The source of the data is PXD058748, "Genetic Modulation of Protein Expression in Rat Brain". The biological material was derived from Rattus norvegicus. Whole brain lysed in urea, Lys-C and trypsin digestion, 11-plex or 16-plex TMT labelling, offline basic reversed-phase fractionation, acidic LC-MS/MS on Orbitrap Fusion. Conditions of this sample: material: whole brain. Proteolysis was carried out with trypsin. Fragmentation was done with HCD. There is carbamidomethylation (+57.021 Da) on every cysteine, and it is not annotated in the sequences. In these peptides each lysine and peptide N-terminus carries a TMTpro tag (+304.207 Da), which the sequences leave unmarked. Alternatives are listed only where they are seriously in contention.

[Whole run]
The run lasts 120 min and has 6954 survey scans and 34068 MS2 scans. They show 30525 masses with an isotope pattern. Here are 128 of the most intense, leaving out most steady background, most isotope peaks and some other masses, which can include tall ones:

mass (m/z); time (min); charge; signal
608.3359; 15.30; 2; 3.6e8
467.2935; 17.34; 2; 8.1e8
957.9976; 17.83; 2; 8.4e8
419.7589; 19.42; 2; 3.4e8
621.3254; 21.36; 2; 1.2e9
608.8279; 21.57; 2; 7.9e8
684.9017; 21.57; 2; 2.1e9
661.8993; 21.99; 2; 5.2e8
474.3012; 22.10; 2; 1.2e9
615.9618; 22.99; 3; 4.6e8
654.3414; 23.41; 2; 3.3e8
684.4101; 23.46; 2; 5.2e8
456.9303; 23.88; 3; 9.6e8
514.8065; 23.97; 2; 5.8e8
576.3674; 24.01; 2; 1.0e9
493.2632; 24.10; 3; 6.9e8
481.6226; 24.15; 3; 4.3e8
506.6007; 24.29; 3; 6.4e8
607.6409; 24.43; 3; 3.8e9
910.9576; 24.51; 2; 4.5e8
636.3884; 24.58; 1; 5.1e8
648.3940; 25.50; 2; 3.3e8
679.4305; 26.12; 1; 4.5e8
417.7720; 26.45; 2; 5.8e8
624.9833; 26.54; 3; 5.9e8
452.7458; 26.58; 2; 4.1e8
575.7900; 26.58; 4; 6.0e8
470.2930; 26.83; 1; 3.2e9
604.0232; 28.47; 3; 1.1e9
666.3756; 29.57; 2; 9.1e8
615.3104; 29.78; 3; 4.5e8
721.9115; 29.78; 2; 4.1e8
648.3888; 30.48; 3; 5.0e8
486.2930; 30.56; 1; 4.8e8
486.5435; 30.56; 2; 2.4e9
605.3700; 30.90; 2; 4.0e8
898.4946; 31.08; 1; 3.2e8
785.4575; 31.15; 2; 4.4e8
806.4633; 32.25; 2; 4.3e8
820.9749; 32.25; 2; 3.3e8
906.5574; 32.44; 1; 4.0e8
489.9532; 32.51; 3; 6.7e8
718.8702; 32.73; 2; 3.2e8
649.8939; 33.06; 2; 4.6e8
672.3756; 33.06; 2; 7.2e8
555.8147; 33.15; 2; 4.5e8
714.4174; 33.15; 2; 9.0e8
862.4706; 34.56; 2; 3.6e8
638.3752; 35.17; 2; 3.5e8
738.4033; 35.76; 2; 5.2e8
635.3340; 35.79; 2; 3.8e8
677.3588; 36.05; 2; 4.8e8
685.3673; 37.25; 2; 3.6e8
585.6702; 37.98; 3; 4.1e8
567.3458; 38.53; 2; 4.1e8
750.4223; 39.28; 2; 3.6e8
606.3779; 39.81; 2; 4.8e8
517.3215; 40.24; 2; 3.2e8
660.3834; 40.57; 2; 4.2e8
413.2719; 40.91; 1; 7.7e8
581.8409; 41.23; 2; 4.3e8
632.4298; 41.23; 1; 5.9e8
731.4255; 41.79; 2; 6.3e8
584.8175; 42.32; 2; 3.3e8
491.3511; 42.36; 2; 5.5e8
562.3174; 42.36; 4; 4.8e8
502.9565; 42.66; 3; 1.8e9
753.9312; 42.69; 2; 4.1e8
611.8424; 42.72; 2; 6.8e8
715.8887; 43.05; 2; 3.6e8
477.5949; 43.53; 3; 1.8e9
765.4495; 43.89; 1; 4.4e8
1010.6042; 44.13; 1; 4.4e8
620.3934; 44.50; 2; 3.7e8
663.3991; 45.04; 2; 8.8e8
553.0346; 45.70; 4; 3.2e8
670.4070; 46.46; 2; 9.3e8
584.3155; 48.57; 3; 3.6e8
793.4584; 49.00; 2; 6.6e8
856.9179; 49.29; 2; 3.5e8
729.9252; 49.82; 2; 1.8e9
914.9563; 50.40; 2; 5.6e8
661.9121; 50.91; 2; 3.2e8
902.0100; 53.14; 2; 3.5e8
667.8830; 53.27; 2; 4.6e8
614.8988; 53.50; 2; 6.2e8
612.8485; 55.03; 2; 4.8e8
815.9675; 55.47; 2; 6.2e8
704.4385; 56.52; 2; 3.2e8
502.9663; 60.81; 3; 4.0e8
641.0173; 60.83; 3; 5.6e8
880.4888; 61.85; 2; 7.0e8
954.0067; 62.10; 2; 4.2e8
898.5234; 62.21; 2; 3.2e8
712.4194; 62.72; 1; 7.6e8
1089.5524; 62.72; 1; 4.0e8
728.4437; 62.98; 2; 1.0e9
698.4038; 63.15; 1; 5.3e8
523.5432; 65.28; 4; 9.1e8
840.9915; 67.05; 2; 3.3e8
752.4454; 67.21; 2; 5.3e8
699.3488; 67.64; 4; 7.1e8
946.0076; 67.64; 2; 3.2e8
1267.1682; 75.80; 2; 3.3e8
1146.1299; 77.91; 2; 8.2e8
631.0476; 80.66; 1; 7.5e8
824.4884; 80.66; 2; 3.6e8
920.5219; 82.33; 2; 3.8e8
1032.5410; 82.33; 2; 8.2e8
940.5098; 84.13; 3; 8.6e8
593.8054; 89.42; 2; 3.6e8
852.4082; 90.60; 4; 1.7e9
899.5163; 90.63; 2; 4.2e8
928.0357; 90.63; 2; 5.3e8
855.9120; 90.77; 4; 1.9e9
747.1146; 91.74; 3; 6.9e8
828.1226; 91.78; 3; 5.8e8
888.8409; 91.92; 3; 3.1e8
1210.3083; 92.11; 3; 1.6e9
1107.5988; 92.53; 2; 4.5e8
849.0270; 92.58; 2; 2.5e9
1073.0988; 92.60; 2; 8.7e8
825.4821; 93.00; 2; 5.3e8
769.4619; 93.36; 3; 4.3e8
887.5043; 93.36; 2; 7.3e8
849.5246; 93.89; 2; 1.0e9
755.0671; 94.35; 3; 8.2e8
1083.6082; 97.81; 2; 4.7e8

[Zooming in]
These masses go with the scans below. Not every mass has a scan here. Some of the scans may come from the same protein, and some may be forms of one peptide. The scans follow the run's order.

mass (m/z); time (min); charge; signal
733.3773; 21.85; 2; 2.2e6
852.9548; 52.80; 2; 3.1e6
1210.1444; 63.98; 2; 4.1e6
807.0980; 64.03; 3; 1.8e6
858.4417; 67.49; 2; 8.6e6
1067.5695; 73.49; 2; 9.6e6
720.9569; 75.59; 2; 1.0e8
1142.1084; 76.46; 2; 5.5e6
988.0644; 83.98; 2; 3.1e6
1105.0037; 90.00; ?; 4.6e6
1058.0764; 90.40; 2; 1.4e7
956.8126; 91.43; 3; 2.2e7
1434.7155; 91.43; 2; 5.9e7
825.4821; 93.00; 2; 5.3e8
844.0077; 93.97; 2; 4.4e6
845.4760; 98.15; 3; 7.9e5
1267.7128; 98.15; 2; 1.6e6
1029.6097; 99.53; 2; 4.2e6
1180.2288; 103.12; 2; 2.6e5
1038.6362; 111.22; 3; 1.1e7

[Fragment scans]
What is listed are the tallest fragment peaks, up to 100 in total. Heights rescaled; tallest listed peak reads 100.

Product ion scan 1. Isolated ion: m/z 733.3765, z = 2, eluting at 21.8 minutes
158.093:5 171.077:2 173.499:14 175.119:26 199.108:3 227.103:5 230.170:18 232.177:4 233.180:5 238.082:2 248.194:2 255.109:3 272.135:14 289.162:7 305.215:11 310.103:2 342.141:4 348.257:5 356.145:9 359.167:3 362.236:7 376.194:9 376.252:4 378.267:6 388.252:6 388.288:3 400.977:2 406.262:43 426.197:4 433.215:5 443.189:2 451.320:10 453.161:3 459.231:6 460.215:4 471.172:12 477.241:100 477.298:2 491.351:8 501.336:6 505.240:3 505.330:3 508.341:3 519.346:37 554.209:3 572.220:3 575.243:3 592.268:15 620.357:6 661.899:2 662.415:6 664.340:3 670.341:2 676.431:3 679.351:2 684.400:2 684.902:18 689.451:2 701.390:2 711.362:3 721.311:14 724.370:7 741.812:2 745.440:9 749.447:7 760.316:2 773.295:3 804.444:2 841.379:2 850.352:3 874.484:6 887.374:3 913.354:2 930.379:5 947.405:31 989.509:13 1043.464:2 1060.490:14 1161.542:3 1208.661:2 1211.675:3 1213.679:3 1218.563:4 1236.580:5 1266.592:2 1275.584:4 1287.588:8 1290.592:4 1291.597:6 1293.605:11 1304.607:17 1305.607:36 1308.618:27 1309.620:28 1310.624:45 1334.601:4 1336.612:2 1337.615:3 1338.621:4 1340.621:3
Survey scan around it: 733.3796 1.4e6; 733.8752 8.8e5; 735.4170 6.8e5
Fragment assignments:
  477.241 y4
  406.262 b1
  519.346 b2
  947.405 y8
  175.119 y1
  592.268 y5
  721.311 y6
  272.135 y2-NH3
  1060.490 y9
  989.509 b6
  471.172 PEED internal
  305.215 intact tag
  376.194 y3
  356.145 PEE internal
  745.440 b4
  491.351 a2
  724.370 precursor-H2O++
  289.162 y2
  378.267 a1
  874.484 b5
  459.231 y4-H2O
  501.336 b2-H2O
  227.103 PE internal
  930.379 y8-NH3
  158.093 y1-NH3
  460.215 y4-NH3
  575.243 y5-NH3
  359.167 y3-NH3
  199.108 PE-CO internal
  850.352 y7
  572.220 PEEDT internal
  1043.464 y9-NH3
Peptide call: TLPEEDTSNR
How sure: 0.99
From: F-box only protein 6 (Fbxo6, Q923V4)

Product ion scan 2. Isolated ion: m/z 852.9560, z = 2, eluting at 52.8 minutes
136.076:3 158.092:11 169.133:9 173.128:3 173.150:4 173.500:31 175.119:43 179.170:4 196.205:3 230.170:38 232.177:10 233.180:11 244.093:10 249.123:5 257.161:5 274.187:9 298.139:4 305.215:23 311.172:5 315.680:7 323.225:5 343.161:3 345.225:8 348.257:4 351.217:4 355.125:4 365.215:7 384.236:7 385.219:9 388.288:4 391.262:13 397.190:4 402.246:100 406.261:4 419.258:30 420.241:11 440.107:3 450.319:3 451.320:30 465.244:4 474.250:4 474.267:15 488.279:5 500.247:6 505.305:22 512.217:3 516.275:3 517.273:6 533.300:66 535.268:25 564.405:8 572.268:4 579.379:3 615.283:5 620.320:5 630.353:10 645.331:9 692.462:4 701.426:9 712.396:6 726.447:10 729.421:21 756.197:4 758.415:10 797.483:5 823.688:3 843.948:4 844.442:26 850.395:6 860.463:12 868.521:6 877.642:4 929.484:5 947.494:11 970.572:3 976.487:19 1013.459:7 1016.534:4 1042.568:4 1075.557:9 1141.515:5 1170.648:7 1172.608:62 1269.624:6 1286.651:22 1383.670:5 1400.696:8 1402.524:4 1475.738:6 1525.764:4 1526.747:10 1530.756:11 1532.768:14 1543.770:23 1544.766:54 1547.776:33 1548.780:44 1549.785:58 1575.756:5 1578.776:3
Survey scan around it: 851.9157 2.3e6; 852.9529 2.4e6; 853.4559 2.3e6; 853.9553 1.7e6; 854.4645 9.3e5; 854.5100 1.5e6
Fragment assignments:
  402.246 y3
  533.300 b2
  1172.608 y10
  175.119 y1
  419.258 b1
  844.442 precursor-NH3++
  305.215 intact tag
  505.305 a2
  1286.651 y11
  729.421 b4
  976.487 y8
  391.262 a1
  860.463 b5
  947.494 b6
  158.092 y1-NH3
  758.415 y6
  630.353 b3
  244.093 QD internal
  385.219 y3-NH3
  701.426 a4
  1075.557 y9
  274.187 y2
  645.331 y5
  384.236 y3-H2O
  517.273 y4
  712.396 b4-NH3
  500.247 y4-NH3
  1269.624 y11-NH3
  311.172 NPV internal
  929.484 b6-H2O
  257.161 y2-NH3
  843.948 precursor-H2O++
  1042.568 b7-H2O
  516.275 b2-NH3
  343.161 DQV internal
Peptide call: NNPVMSLQDQVR
How sure: 0.99
From: Heparan sulfate 2-O-sulfotransferase 1 (Hs2st1, G3V7N0)

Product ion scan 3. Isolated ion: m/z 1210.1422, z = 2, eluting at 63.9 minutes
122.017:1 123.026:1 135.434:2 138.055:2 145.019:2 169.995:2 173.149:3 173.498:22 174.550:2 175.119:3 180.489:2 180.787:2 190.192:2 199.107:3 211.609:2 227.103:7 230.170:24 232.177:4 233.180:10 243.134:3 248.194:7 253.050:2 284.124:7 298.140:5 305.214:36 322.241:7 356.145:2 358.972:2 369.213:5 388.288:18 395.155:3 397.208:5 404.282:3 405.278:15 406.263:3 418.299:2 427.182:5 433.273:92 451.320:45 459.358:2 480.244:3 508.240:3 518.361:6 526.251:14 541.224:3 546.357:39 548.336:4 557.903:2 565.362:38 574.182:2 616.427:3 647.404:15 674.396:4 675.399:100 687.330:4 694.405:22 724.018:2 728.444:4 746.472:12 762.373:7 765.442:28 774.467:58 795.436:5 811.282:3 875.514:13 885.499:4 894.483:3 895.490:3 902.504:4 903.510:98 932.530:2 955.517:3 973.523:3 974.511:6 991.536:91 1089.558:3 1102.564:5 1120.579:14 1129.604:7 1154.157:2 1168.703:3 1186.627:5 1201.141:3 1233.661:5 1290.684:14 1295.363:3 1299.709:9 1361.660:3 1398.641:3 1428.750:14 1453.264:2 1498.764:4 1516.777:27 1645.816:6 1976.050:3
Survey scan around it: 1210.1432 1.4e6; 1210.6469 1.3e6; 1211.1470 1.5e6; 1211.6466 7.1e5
Fragment assignments:
  675.399 b3
  903.510 b5
  433.273 b1
  991.536 y6
  774.467 b4
  451.320 y1
  546.357 b2
  565.362 y2
  305.214 intact tag
  765.442 y4
  1516.777 y11
  694.405 y3
  405.278 a1
  647.404 a3
  526.251 PEGLE internal
  1428.750 b10
  1120.579 y7
  1290.684 y9
  875.514 a5
  746.472 a4
  1299.709 b9
  1129.604 b7
  227.103 EP internal
  284.124 PEG internal
  518.361 a2
  1645.816 y12
  974.511 y6-NH3
  397.208 PEGL internal
  1186.627 b8
  427.182 EPEA internal
  1102.564 y7-H2O
  298.140 PEA internal
  1233.661 y8
  1498.764 y11-H2O
  548.336 y2-NH3
  885.499 b5-H2O
  895.490 y5 isotope
  894.483 y5
  973.523 y6-H2O
  541.224 PEAEN internal
  1201.141 precursor-H2O++
  199.107 EP-CO internal
  243.134 LE internal
  356.145 EPE internal
Peptide call: QLEVEPEGLEPEAENK
How sure: 0.99
From: Lon protease homolog, mitochondrial (Lonp1, Q924S5)

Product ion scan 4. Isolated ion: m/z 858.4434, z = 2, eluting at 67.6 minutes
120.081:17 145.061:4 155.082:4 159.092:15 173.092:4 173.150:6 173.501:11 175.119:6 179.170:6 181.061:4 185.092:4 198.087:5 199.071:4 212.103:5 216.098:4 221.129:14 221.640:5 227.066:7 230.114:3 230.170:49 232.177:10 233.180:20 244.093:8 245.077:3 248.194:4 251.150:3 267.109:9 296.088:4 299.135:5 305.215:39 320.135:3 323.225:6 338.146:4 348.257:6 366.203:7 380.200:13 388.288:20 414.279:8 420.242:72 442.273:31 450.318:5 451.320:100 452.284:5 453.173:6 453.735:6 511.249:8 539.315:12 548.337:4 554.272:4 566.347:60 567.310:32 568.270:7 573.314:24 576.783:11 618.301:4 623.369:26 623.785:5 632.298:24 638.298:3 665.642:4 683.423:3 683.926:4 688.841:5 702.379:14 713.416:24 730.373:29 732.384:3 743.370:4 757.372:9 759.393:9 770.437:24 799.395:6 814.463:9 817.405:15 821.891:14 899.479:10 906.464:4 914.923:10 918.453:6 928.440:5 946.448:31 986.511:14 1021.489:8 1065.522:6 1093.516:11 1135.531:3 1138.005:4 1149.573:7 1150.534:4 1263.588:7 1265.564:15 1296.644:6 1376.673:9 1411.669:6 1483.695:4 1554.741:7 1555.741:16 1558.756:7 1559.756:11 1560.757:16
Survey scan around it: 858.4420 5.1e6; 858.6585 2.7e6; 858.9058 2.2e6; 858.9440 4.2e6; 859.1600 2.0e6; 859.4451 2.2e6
Fragment assignments:
  451.320 y1
  420.242 b1
  566.347 y2
  305.215 intact tag
  567.310 b2
  946.448 b5
  730.373 b3
  623.369 y3
  770.437 y4
  120.081 imm(F)
  1265.564 b8
  817.405 b4
  702.379 a3
  986.511 y6
  539.315 a2
  1093.516 b6
  899.479 y5
  1149.573 y7
  1296.644 y8
  799.395 b4-H2O
  918.453 a5
  1065.522 a6
  928.440 b5-H2O
  1150.534 b7
  548.337 y2-H2O
Peptide call: DFYSEFGDK
How sure: 0.99
From: Nischarin (Nisch, Q4G017)

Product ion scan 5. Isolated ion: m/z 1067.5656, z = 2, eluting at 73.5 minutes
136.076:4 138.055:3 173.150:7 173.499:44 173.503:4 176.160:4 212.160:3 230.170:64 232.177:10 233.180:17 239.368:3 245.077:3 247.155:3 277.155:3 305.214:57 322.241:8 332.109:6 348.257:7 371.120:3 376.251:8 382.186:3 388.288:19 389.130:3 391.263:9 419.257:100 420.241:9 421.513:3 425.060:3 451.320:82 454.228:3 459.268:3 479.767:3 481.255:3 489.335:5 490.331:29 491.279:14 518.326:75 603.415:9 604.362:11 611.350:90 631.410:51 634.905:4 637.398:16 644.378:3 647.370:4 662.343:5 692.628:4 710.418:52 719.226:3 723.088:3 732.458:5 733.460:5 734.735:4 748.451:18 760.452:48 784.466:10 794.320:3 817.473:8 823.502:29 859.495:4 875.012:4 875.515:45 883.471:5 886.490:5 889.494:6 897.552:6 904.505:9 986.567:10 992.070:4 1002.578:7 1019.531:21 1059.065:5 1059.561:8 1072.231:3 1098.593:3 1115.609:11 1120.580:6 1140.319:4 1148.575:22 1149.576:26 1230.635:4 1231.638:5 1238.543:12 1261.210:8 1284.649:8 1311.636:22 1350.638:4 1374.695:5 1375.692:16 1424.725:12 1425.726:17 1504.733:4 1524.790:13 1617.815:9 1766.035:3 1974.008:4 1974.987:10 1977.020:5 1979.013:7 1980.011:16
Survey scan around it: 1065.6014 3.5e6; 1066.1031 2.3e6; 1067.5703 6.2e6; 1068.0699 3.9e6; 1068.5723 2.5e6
Fragment assignments:
  419.257 b1
  611.350 y2
  451.320 y1
  518.326 b2
  305.214 intact tag
  710.418 y3
  631.410 b3
  760.452 b4
  490.331 a2
  823.502 y4
  1149.576 b8 isotope
  1311.636 b9
  1148.575 b8
  1019.531 b7
  1425.726 b10 isotope
  1424.725 b10
  1115.609 y6
  986.567 y5
  603.415 a3
  391.263 a1
  904.505 b6
  1059.561 precursor-NH3++ isotope
  817.473 b5
  1120.580 a8
  332.109 SDE internal
  1374.695 y9
  732.458 a4
  1059.065 precursor-NH3++
  1231.638 y7 isotope
  886.490 b6-H2O
  136.076 imm(Y)
  1230.635 y7
  245.077 DE internal
  389.130 EGSD internal
  277.155 YL internal
Peptide call: NVLEGSDEYLVCK
How sure: 0.99
From: Igh-6 protein (Igh-6, Q569B3)

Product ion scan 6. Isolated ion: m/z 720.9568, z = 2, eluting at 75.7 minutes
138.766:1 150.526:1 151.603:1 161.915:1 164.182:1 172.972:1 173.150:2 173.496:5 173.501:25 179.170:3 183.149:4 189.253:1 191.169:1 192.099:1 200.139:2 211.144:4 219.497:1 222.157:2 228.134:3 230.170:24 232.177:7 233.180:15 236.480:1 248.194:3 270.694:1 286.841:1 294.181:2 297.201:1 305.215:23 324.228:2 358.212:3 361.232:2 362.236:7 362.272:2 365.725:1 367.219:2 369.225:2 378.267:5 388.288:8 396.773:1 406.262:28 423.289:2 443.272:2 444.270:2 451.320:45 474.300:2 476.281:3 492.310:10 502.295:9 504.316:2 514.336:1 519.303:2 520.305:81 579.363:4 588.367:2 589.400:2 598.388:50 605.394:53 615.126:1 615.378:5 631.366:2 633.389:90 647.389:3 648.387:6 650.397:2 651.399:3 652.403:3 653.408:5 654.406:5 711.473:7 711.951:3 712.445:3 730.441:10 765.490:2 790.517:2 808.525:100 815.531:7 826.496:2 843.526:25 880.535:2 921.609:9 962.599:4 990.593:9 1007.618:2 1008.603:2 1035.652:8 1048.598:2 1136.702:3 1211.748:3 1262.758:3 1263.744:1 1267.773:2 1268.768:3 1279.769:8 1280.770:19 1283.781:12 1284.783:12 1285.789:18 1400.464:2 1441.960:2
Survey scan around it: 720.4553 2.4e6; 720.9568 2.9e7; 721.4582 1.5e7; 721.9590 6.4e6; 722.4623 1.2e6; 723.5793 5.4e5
Fragment assignments:
  808.525 y4
  633.389 b3
  520.305 b2
  605.394 a3
  598.388 y2
  451.320 y1
  406.262 b1
  843.526 b5
  305.215 intact tag
  730.441 b4
  492.310 a2
  990.593 b6
  502.295 b2-H2O
  921.609 y5
  1035.652 y6
  711.473 y3
  815.531 a5
  378.267 a1
  615.378 b3-H2O
  183.149 LP-CO internal
  211.144 LP internal
  962.599 a6
  712.445 precursor-NH3++
  228.134 NL internal
  358.212 PIF internal
  711.951 precursor-H2O++
  790.517 y4-H2O
  200.139 NL-CO internal
  826.496 b5-NH3
  324.228 LPI internal
Peptide call: TNLPIFK
How sure: 0.99
From: Sorting nexin-3 (Snx3, Q5U211)

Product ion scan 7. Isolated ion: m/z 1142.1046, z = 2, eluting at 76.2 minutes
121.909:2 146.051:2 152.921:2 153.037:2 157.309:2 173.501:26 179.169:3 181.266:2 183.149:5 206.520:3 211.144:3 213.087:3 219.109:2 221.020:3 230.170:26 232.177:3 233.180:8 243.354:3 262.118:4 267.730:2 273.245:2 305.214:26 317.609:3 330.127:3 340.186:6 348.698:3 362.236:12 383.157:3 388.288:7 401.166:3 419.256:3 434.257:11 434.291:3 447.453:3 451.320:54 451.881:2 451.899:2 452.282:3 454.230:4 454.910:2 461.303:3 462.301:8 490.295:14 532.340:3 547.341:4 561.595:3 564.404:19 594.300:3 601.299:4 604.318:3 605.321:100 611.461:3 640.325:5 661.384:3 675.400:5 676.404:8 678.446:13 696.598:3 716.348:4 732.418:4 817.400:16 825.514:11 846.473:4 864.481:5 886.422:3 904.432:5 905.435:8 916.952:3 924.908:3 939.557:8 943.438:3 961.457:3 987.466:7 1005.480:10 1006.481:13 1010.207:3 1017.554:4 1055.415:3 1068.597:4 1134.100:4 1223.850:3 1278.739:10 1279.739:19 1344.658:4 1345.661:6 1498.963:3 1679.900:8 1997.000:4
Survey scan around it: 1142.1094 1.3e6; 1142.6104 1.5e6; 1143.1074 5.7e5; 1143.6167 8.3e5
Fragment assignments:
  605.321 b3
  451.320 y1
  305.214 intact tag
  564.404 y2
  817.400 b5
  490.295 b2
  1006.481 b7 isotope
  678.446 y3
  362.236 b1
  825.514 y4
  1005.480 b7
  1278.739 y8
  939.557 y5
  462.301 a2
  987.466 b7-H2O
  1345.661 b10 isotope
  340.186 PLE internal
  183.149 PL-CO internal
  904.432 b6
  262.118 NF internal
  1068.597 y6
  454.230 PLEN internal
  1344.658 b10
  601.299 PLENF internal
  211.144 PL internal
  886.422 b6-H2O
  213.087 DP internal
  434.291 y1-NH3
  401.166 PDST internal
Peptide call: GQDPDSTPLENFNIK
How sure: 0.99
From: Disheveled-associated activator of morphogenesis 1 (Daam1, A0A8I6GM04)

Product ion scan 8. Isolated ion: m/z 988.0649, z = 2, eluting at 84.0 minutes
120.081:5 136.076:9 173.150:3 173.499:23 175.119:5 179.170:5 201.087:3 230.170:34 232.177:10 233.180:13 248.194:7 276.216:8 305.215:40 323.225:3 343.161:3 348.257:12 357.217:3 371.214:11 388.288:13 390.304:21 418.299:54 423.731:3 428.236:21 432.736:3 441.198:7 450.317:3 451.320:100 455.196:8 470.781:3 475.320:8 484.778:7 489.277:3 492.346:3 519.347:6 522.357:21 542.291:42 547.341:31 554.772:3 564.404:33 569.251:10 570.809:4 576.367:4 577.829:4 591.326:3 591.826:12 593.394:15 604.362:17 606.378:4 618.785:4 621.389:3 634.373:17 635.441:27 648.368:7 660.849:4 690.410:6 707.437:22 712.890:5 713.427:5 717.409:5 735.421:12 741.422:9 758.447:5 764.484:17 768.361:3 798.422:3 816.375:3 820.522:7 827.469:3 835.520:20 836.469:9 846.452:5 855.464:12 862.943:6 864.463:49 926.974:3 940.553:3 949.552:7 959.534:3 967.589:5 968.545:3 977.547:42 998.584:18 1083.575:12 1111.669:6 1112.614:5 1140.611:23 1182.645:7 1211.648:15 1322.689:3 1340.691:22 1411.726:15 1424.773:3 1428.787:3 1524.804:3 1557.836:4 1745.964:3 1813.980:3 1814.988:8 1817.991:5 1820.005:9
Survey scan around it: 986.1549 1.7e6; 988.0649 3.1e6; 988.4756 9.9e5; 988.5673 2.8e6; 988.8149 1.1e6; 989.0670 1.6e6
Fragment assignments:
  451.320 y1
  418.299 b1
  864.463 b5
  977.547 b6
  305.215 intact tag
  564.404 y2
  547.341 b2
  635.441 y3
  1140.611 b7
  1340.691 b9
  390.304 a1
  835.520 y5
  998.584 y6
  634.373 b3
  764.484 y4
  1211.648 b8
  1411.726 b10
  735.421 b4
  836.469 a5
  136.076 imm(Y)
  949.552 a6
  1111.669 y7
  519.347 a2
  1112.614 a7
  846.452 b5-H2O
  717.409 b4-H2O
  1557.836 y11
  606.378 a3
  1524.804 b11
  1322.689 b9-H2O
  201.087 AE internal
  1428.787 y10
  959.534 b6-H2O
Peptide call: LESTELYAEAIK
How sure: 0.99
From: Large ribosomal subunit protein mL40 (Mrpl40, P83565)

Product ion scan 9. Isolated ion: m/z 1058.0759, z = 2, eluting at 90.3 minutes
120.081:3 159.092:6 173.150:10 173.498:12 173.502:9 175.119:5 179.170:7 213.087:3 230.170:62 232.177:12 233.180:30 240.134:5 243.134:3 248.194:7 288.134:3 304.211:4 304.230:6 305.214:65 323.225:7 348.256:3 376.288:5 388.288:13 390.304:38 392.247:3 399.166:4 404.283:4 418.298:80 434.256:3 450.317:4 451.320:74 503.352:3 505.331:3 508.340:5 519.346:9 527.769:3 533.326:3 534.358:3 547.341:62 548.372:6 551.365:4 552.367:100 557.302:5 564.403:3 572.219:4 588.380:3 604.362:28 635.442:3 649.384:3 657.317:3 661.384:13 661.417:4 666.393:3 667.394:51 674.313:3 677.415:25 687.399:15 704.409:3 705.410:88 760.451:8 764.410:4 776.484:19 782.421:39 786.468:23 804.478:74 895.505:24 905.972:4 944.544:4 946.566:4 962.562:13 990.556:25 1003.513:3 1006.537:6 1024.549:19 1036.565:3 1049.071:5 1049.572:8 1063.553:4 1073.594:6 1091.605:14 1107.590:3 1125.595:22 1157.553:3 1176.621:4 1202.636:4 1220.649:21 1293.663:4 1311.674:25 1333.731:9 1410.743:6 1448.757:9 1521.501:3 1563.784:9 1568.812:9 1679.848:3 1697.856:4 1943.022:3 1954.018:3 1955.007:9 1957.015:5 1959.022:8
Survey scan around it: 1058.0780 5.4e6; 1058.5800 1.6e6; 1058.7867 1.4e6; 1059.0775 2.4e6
Fragment assignments:
  552.367 y2
  705.410 b4
  418.298 b1
  804.478 b5
  451.320 y1
  305.214 intact tag
  547.341 b2
  667.394 y3
  782.421 y4
  390.304 a1
  604.362 b3
  1311.674 y8
  990.556 b6
  677.415 a4
  895.505 y5
  786.468 b5-H2O
  1125.595 y7
  1220.649 b8
  1024.549 y6
  776.484 a5
  687.399 b4-H2O
  1091.605 b7
  962.562 a6
  519.346 a2
  1568.812 y11
  1563.784 b11
  1448.757 b10
  1333.731 b9
  1049.572 precursor-NH3++
  1410.743 y9
  1006.537 y6-H2O
  1073.594 b7-H2O
  159.092 imm(W)
  1049.071 precursor-H2O++
  764.410 y4-H2O
  1697.856 y12
  1293.663 y8-H2O
  1202.636 b8-H2O
  1107.590 y7-H2O
  288.134 WT internal
  534.358 y2-H2O
  649.384 y3-H2O
  243.134 EI internal
  1679.848 y12-H2O
Peptide call: LEGTVWTEIDDTK
How sure: 0.99
From: Disheveled-associated activator of morphogenesis 1 (Daam1, A0A8I6GM04)

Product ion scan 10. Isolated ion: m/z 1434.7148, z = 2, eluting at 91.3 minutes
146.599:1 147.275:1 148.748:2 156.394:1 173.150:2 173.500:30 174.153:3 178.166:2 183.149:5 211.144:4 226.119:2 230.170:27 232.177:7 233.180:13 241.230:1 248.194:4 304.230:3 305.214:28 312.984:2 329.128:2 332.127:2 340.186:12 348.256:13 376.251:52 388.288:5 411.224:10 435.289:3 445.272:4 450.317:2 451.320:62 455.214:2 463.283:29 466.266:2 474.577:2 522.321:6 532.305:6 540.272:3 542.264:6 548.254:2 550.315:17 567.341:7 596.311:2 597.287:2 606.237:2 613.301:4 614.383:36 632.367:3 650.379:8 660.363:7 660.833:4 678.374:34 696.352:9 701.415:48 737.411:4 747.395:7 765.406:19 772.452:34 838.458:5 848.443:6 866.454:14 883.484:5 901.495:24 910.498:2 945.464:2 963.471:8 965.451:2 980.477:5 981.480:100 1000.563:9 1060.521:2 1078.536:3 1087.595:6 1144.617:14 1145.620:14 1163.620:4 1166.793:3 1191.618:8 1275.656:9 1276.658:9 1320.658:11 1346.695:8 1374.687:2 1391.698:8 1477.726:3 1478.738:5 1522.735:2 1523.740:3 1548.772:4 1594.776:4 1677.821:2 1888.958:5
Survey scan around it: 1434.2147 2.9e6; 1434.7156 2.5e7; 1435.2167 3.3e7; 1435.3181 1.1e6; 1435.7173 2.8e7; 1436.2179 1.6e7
Fragment assignments:
  981.480 b7
  451.320 y1
  376.251 b1
  701.415 y3
  614.383 y2
  678.374 b4
  772.452 y4
  463.283 b2
  305.214 intact tag
  901.495 y5
  765.406 b5
  550.315 b3
  1145.620 y8 isotope
  1144.617 y8
  866.454 b6
  348.256 a1
  340.186 PLE internal
  1320.658 b10
  411.224 PLEA internal
  1276.658 y9 isotope
  1275.656 y9
  1000.563 y6
  1191.618 b9
  963.471 b7-H2O
  1346.695 y10
  650.379 a4
  1391.698 b11
  660.363 b4-H2O
  747.395 b5-H2O
  532.305 b3-H2O
  522.321 a3
  1087.595 y7
  542.264 PLEAM internal
  848.443 b6-H2O
  183.149 PL-CO internal
  883.484 y5-H2O
  838.458 a6
  1478.738 y11 isotope
  1548.772 y12
  613.301 PLEAMA internal
  211.144 PL internal
  1163.620 a9
  445.272 b2-H2O
  737.411 a5
  1523.740 b12 isotope
  435.289 a2
  1477.726 y11
  1078.536 b8
  1522.735 b12
  1060.521 b8-H2O
  455.214 DPLE internal
  1677.821 y13
  332.127 EAM internal
Peptide call: ASSQSTDPLEAMAMGSVEASYK
How sure: 0.99
From: Pyruvate kinase PKM (Pkm, P11980)

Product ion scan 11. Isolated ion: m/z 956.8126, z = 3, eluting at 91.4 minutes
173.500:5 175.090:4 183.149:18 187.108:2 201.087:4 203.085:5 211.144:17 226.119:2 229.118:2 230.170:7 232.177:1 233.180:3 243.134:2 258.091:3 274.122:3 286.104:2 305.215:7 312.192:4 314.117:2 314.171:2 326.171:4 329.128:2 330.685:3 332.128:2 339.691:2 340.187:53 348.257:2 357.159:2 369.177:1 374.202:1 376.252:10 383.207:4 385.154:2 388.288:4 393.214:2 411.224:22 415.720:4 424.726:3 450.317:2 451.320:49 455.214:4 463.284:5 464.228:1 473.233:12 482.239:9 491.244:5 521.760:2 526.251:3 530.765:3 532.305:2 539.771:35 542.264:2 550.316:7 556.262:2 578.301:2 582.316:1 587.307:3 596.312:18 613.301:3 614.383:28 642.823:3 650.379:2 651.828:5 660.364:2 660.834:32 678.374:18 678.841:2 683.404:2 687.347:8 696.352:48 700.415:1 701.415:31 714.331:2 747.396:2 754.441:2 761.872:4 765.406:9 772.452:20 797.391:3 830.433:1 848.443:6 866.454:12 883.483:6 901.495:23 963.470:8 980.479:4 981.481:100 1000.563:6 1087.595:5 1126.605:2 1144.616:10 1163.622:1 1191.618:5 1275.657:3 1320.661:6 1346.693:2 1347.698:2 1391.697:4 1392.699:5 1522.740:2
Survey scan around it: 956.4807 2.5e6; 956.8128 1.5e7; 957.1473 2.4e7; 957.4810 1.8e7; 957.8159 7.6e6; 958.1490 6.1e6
Same neutral mass as scan 10, at another charge and at about the same time. The peaks in common include scan 10's y3, y4, y5, y6, y7, y8, y9 and y10.
Fragment assignments:
  981.481 b7
  340.187 PLE internal
  451.320 y1
  701.415 y3
  614.383 y2
  901.495 y5
  411.224 PLEA internal
  772.452 y4
  678.374 b4
  183.149 PL-CO internal
  211.144 PL internal
  866.454 b6
  1144.616 y8
  376.252 b1
  765.406 b5
  963.470 b7-H2O
  305.215 intact tag
  550.316 b3
  1320.661 b10
  883.483 y5-H2O
  848.443 b6-H2O
  1000.563 y6
  1191.618 b9
  203.085 AM internal
  463.284 b2
  1392.699 b11 isotope
  1087.595 y7
  1391.697 b11
  455.214 DPLE internal
  175.090 AM-CO internal
  201.087 EA internal
  326.171 DPL internal
  1275.657 y9
  613.301 PLEAMA internal
  274.122 AMA internal
  332.128 EAM internal
  747.396 b5-H2O
  229.118 VE internal
  1522.740 b12
  660.364 b4-H2O
  542.264 PLEAM internal
  314.117 EAM-H2O internal
  243.134 LE internal
  187.108 SV internal
  1347.698 y10 isotope
  314.171 LEA internal
  532.305 b3-H2O
  650.379 a4
  1346.693 y10
  683.404 y3-H2O
  1126.605 y8-H2O
  348.257 a1
  754.441 y4-H2O
  1163.622 a9
Peptide call: ASSQSTDPLEAMAMGSVEASYK
How sure: 0.99
From: Pyruvate kinase PKM (Pkm, P11980)

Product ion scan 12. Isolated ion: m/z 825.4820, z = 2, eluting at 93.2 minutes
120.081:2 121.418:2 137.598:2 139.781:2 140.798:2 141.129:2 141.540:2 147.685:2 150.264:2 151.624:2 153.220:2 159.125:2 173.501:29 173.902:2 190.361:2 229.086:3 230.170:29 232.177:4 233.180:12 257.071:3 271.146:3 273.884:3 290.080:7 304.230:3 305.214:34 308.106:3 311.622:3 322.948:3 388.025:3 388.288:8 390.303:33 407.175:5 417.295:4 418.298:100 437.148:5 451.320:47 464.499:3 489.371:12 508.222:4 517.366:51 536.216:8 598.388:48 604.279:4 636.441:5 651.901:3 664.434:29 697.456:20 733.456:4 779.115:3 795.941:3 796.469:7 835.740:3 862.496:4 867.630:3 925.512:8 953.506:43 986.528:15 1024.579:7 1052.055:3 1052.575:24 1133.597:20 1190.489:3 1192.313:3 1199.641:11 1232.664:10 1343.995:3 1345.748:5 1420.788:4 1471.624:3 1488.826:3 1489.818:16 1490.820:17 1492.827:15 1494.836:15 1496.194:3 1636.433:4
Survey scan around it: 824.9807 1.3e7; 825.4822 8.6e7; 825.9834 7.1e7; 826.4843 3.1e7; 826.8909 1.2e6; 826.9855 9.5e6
Fragment assignments:
  418.298 b1
  517.366 b2
  598.388 y2
  451.320 y1
  953.506 b5
  305.214 intact tag
  390.303 a1
  664.434 b3
  1052.575 b6
  1133.597 y6
  697.456 y3
  986.528 y5
  489.371 a2
  1199.641 b7
  1232.664 y7
  536.216 VFCE internal
  925.512 a5
  290.080 CE internal
  1024.579 a6
  437.148 FCE internal
  636.441 a3
  407.175 VFC internal
  308.106 FC internal
  120.081 imm(F)
Peptide call: LVFCEVFK
How sure: 0.99
From: Glutamine synthetase (Glul, P09606)

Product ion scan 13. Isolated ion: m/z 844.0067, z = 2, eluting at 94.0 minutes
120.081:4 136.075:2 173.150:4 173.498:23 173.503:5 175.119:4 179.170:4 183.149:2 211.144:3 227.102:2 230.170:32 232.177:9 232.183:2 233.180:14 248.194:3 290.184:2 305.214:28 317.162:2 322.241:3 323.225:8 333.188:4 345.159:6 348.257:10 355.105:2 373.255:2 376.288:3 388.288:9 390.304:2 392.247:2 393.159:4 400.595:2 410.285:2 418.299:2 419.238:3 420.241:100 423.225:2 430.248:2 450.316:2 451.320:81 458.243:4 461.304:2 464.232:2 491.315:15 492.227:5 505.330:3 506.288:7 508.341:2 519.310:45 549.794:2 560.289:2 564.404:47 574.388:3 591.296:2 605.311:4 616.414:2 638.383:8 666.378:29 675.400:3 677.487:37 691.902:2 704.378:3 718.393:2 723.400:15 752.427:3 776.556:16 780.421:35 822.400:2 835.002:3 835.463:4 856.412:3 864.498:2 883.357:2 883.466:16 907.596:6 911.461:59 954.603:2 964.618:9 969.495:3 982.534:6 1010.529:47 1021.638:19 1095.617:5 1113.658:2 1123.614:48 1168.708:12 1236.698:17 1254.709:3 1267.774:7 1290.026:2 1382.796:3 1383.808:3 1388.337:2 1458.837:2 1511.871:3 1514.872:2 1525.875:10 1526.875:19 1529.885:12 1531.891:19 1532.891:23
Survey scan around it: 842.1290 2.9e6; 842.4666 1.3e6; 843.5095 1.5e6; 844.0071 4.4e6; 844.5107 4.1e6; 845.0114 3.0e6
Fragment assignments:
  420.241 b1
  451.320 y1
  911.461 b6
  1123.614 b8
  1010.529 b7
  564.404 y2
  519.310 b2
  677.487 y3
  780.421 b5
  666.378 b3
  305.214 intact tag
  1021.638 y7
  1236.698 b9
  883.466 a6
  776.556 y4
  723.400 b4
  491.315 a2
  1168.708 y8
  964.618 y6
  638.383 a3
  1267.774 y9
  982.534 a7
  345.159 GGMV internal
  907.596 y5
  1095.617 a8
  120.081 imm(F)
  393.159 FGGM internal
  835.002 precursor-H2O++
  752.427 a5
  392.247 a1
Peptide call: DVFGGMVLLK
How sure: 0.99
From: Arachidonate--CoA ligase (Slc27a4, A6JTS4)

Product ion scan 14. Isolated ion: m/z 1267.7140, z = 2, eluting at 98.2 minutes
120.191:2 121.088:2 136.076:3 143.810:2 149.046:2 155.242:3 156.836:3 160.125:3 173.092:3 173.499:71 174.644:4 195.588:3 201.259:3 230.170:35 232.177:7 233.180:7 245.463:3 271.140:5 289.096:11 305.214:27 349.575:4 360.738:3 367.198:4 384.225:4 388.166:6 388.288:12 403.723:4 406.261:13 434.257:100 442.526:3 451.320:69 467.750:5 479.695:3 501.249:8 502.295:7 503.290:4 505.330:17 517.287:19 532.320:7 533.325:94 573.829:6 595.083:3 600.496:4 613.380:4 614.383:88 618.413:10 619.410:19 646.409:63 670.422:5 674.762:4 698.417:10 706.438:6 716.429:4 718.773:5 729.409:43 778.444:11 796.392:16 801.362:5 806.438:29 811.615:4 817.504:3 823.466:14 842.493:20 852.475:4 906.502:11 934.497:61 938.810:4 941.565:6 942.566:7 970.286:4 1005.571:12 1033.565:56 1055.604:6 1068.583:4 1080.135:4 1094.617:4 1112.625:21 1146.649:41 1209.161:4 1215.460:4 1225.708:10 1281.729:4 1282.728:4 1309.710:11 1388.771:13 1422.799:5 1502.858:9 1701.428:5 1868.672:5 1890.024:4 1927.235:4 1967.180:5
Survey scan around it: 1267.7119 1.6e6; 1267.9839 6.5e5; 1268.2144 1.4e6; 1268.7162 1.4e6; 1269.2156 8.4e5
Fragment assignments:
  434.257 b1
  533.325 b2
  614.383 y2
  451.320 y1
  646.409 b3
  934.497 b5
  1033.565 b6
  729.409 y3
  1146.649 b7
  806.438 b4
  305.214 intact tag
  1112.625 y7
  842.493 y4
  505.330 a2
  406.261 a1
  1388.771 y9
  1005.571 a6
  1309.710 b8
  906.502 a5
  778.444 a4
  289.096 CQ internal
  618.413 a3
  1225.708 y8
  501.249 VICQ internal
  942.566 y5 isotope
  388.166 CQV internal
  941.565 y5
  1055.604 y6
  271.140 GNV internal
  1422.799 b9
  1094.617 y7-H2O
  384.225 LGNV internal
  136.076 imm(Y)
Peptide call: EVICQVLYLGNVIDYK
How sure: 0.99
From: OX-2 membrane glycoprotein (Cd200, P04218)

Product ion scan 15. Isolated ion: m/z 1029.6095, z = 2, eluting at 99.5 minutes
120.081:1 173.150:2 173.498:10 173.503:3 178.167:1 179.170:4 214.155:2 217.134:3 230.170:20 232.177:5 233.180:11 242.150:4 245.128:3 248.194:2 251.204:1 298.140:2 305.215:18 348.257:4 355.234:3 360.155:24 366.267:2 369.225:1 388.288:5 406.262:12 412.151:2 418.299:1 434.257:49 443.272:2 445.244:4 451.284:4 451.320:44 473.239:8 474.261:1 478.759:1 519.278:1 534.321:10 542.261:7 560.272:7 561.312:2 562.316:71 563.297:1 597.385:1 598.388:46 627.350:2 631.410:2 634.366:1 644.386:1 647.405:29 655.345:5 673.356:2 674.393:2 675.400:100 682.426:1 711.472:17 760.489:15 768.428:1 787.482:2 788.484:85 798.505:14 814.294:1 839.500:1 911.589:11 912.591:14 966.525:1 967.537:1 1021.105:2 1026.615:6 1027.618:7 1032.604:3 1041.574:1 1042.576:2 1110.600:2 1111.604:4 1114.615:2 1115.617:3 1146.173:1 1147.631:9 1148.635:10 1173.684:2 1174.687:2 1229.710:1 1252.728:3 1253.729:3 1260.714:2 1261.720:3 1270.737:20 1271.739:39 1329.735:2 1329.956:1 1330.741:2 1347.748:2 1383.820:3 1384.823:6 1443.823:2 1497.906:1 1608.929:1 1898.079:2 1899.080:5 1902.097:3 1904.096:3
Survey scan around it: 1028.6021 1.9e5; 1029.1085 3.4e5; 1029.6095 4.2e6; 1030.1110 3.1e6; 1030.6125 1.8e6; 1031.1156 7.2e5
Fragment assignments:
  675.400 b3
  788.484 b4
  562.316 b2
  434.257 b1
  598.388 y2
  451.320 y1
  647.405 a3
  360.155 PFD internal
  1270.737 y8
  305.215 intact tag
  711.472 y3
  760.489 a4
  798.505 y4
  406.262 a1
  911.589 y5
  534.321 a2
  1148.635 b7 isotope
  1147.631 b7
  473.239 LPFD internal
  560.272 PFDLS internal
  1027.618 y6 isotope
  1026.615 y6
  242.150 QL internal
  1253.729 y8-H2O isotope
  1252.728 y8-H2O
  355.234 QLL internal
  217.134 PF-CO internal
  1383.820 y9
  1032.604 b6
  245.128 PF internal
  1174.687 y7 isotope
  1330.741 b9-H2O isotope
  673.356 PFDLSI internal
  1347.748 b9
  1329.735 b9-H2O
  1173.684 y7
  1021.105 precursor-NH3++
  1260.714 b8
  214.155 QL-CO internal
  120.081 imm(F)
Peptide call: EQLLPFDLSIFK
How sure: 0.99
From: Nischarin (Nisch, Q4G017)

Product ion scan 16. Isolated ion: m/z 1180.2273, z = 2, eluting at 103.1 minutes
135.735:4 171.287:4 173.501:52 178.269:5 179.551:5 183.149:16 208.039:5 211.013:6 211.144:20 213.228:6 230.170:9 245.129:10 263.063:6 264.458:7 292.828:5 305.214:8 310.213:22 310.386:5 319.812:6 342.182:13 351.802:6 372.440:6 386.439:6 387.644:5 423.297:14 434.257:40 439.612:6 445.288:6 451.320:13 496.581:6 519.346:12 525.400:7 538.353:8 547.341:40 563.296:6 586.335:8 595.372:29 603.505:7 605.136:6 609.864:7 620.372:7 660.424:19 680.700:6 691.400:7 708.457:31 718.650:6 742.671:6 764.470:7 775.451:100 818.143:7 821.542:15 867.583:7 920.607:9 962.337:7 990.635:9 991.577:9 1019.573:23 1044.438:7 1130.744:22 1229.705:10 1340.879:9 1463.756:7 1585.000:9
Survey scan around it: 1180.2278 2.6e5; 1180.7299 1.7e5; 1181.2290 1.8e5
Fragment assignments:
  775.451 b4
  434.257 b1
  547.341 b2
  708.457 y4
  595.372 y3
  1019.573 b6
  310.213 PLV internal
  1130.744 y8
  211.144 PI internal
  660.424 b3
  183.149 PI-CO internal
  821.542 y5
  423.297 IPLV internal
  342.182 PFP internal
  451.320 y1
  519.346 a2
  1229.705 b8
  245.129 PF internal
  1340.879 y10
  920.607 y6
  1585.000 y12
  991.577 a6
  305.214 intact tag
  538.353 y2
Peptide call: ELIDPFPIPLVIIGSK
How sure: 0.99
From: Cytoplasmic dynein 2 light intermediate chain 1 (Dync2li1, Q6AY43)

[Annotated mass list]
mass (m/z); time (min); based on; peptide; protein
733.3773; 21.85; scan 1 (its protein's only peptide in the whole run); TLPEEDTSNR; Fbxo6 (rests on one peptide)
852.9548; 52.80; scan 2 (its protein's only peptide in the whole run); NNPVMSLQDQVR; Hs2st1 (rests on one peptide)
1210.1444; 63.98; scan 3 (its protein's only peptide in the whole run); QLEVEPEGLEPEAENK; Lonp1 (rests on one peptide)
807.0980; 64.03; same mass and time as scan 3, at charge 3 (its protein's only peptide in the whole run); QLEVEPEGLEPEAENK; Lonp1 (rests on one peptide)
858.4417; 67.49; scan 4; DFYSEFGDK; Nisch
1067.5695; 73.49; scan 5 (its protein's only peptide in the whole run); NVLEGSDEYLVCK; Igh-6 (rests on one peptide)
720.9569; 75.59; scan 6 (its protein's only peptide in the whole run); TNLPIFK; Snx3 (rests on one peptide)
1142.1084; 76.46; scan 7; GQDPDSTPLENFNIK; Daam1
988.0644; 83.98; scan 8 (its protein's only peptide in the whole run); LESTELYAEAIK; Mrpl40 (rests on one peptide)
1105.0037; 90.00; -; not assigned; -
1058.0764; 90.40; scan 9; LEGTVWTEIDDTK; Daam1
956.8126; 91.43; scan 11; ASSQSTDPLEAMAMGSVEASYK; Pkm
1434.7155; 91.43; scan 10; ASSQSTDPLEAMAMGSVEASYK; Pkm
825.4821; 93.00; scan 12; LVFCEVFK; Glul
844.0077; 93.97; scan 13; DVFGGMVLLK; Slc27a4
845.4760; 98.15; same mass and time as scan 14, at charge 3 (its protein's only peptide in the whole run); EVICQVLYLGNVIDYK; Cd200 (rests on one peptide)
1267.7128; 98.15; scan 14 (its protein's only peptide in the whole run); EVICQVLYLGNVIDYK; Cd200 (rests on one peptide)
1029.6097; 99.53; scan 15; EQLLPFDLSIFK; Nisch
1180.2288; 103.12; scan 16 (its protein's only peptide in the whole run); ELIDPFPIPLVIIGSK; Dync2li1 (rests on one peptide)
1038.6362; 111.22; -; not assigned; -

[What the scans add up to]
- Scans 4 and 15: 2 peptides of Nischarin (Nisch, Q4G017). These scans cover residues 207-218 and 1289-1297 of its 1502 residues.
- Scans 7 and 9: 2 peptides of Disheveled-associated activator of morphogenesis 1 (Daam1, A0A8I6GM04). These scans cover residues 419-433 and 623-635 of its 1078 residues.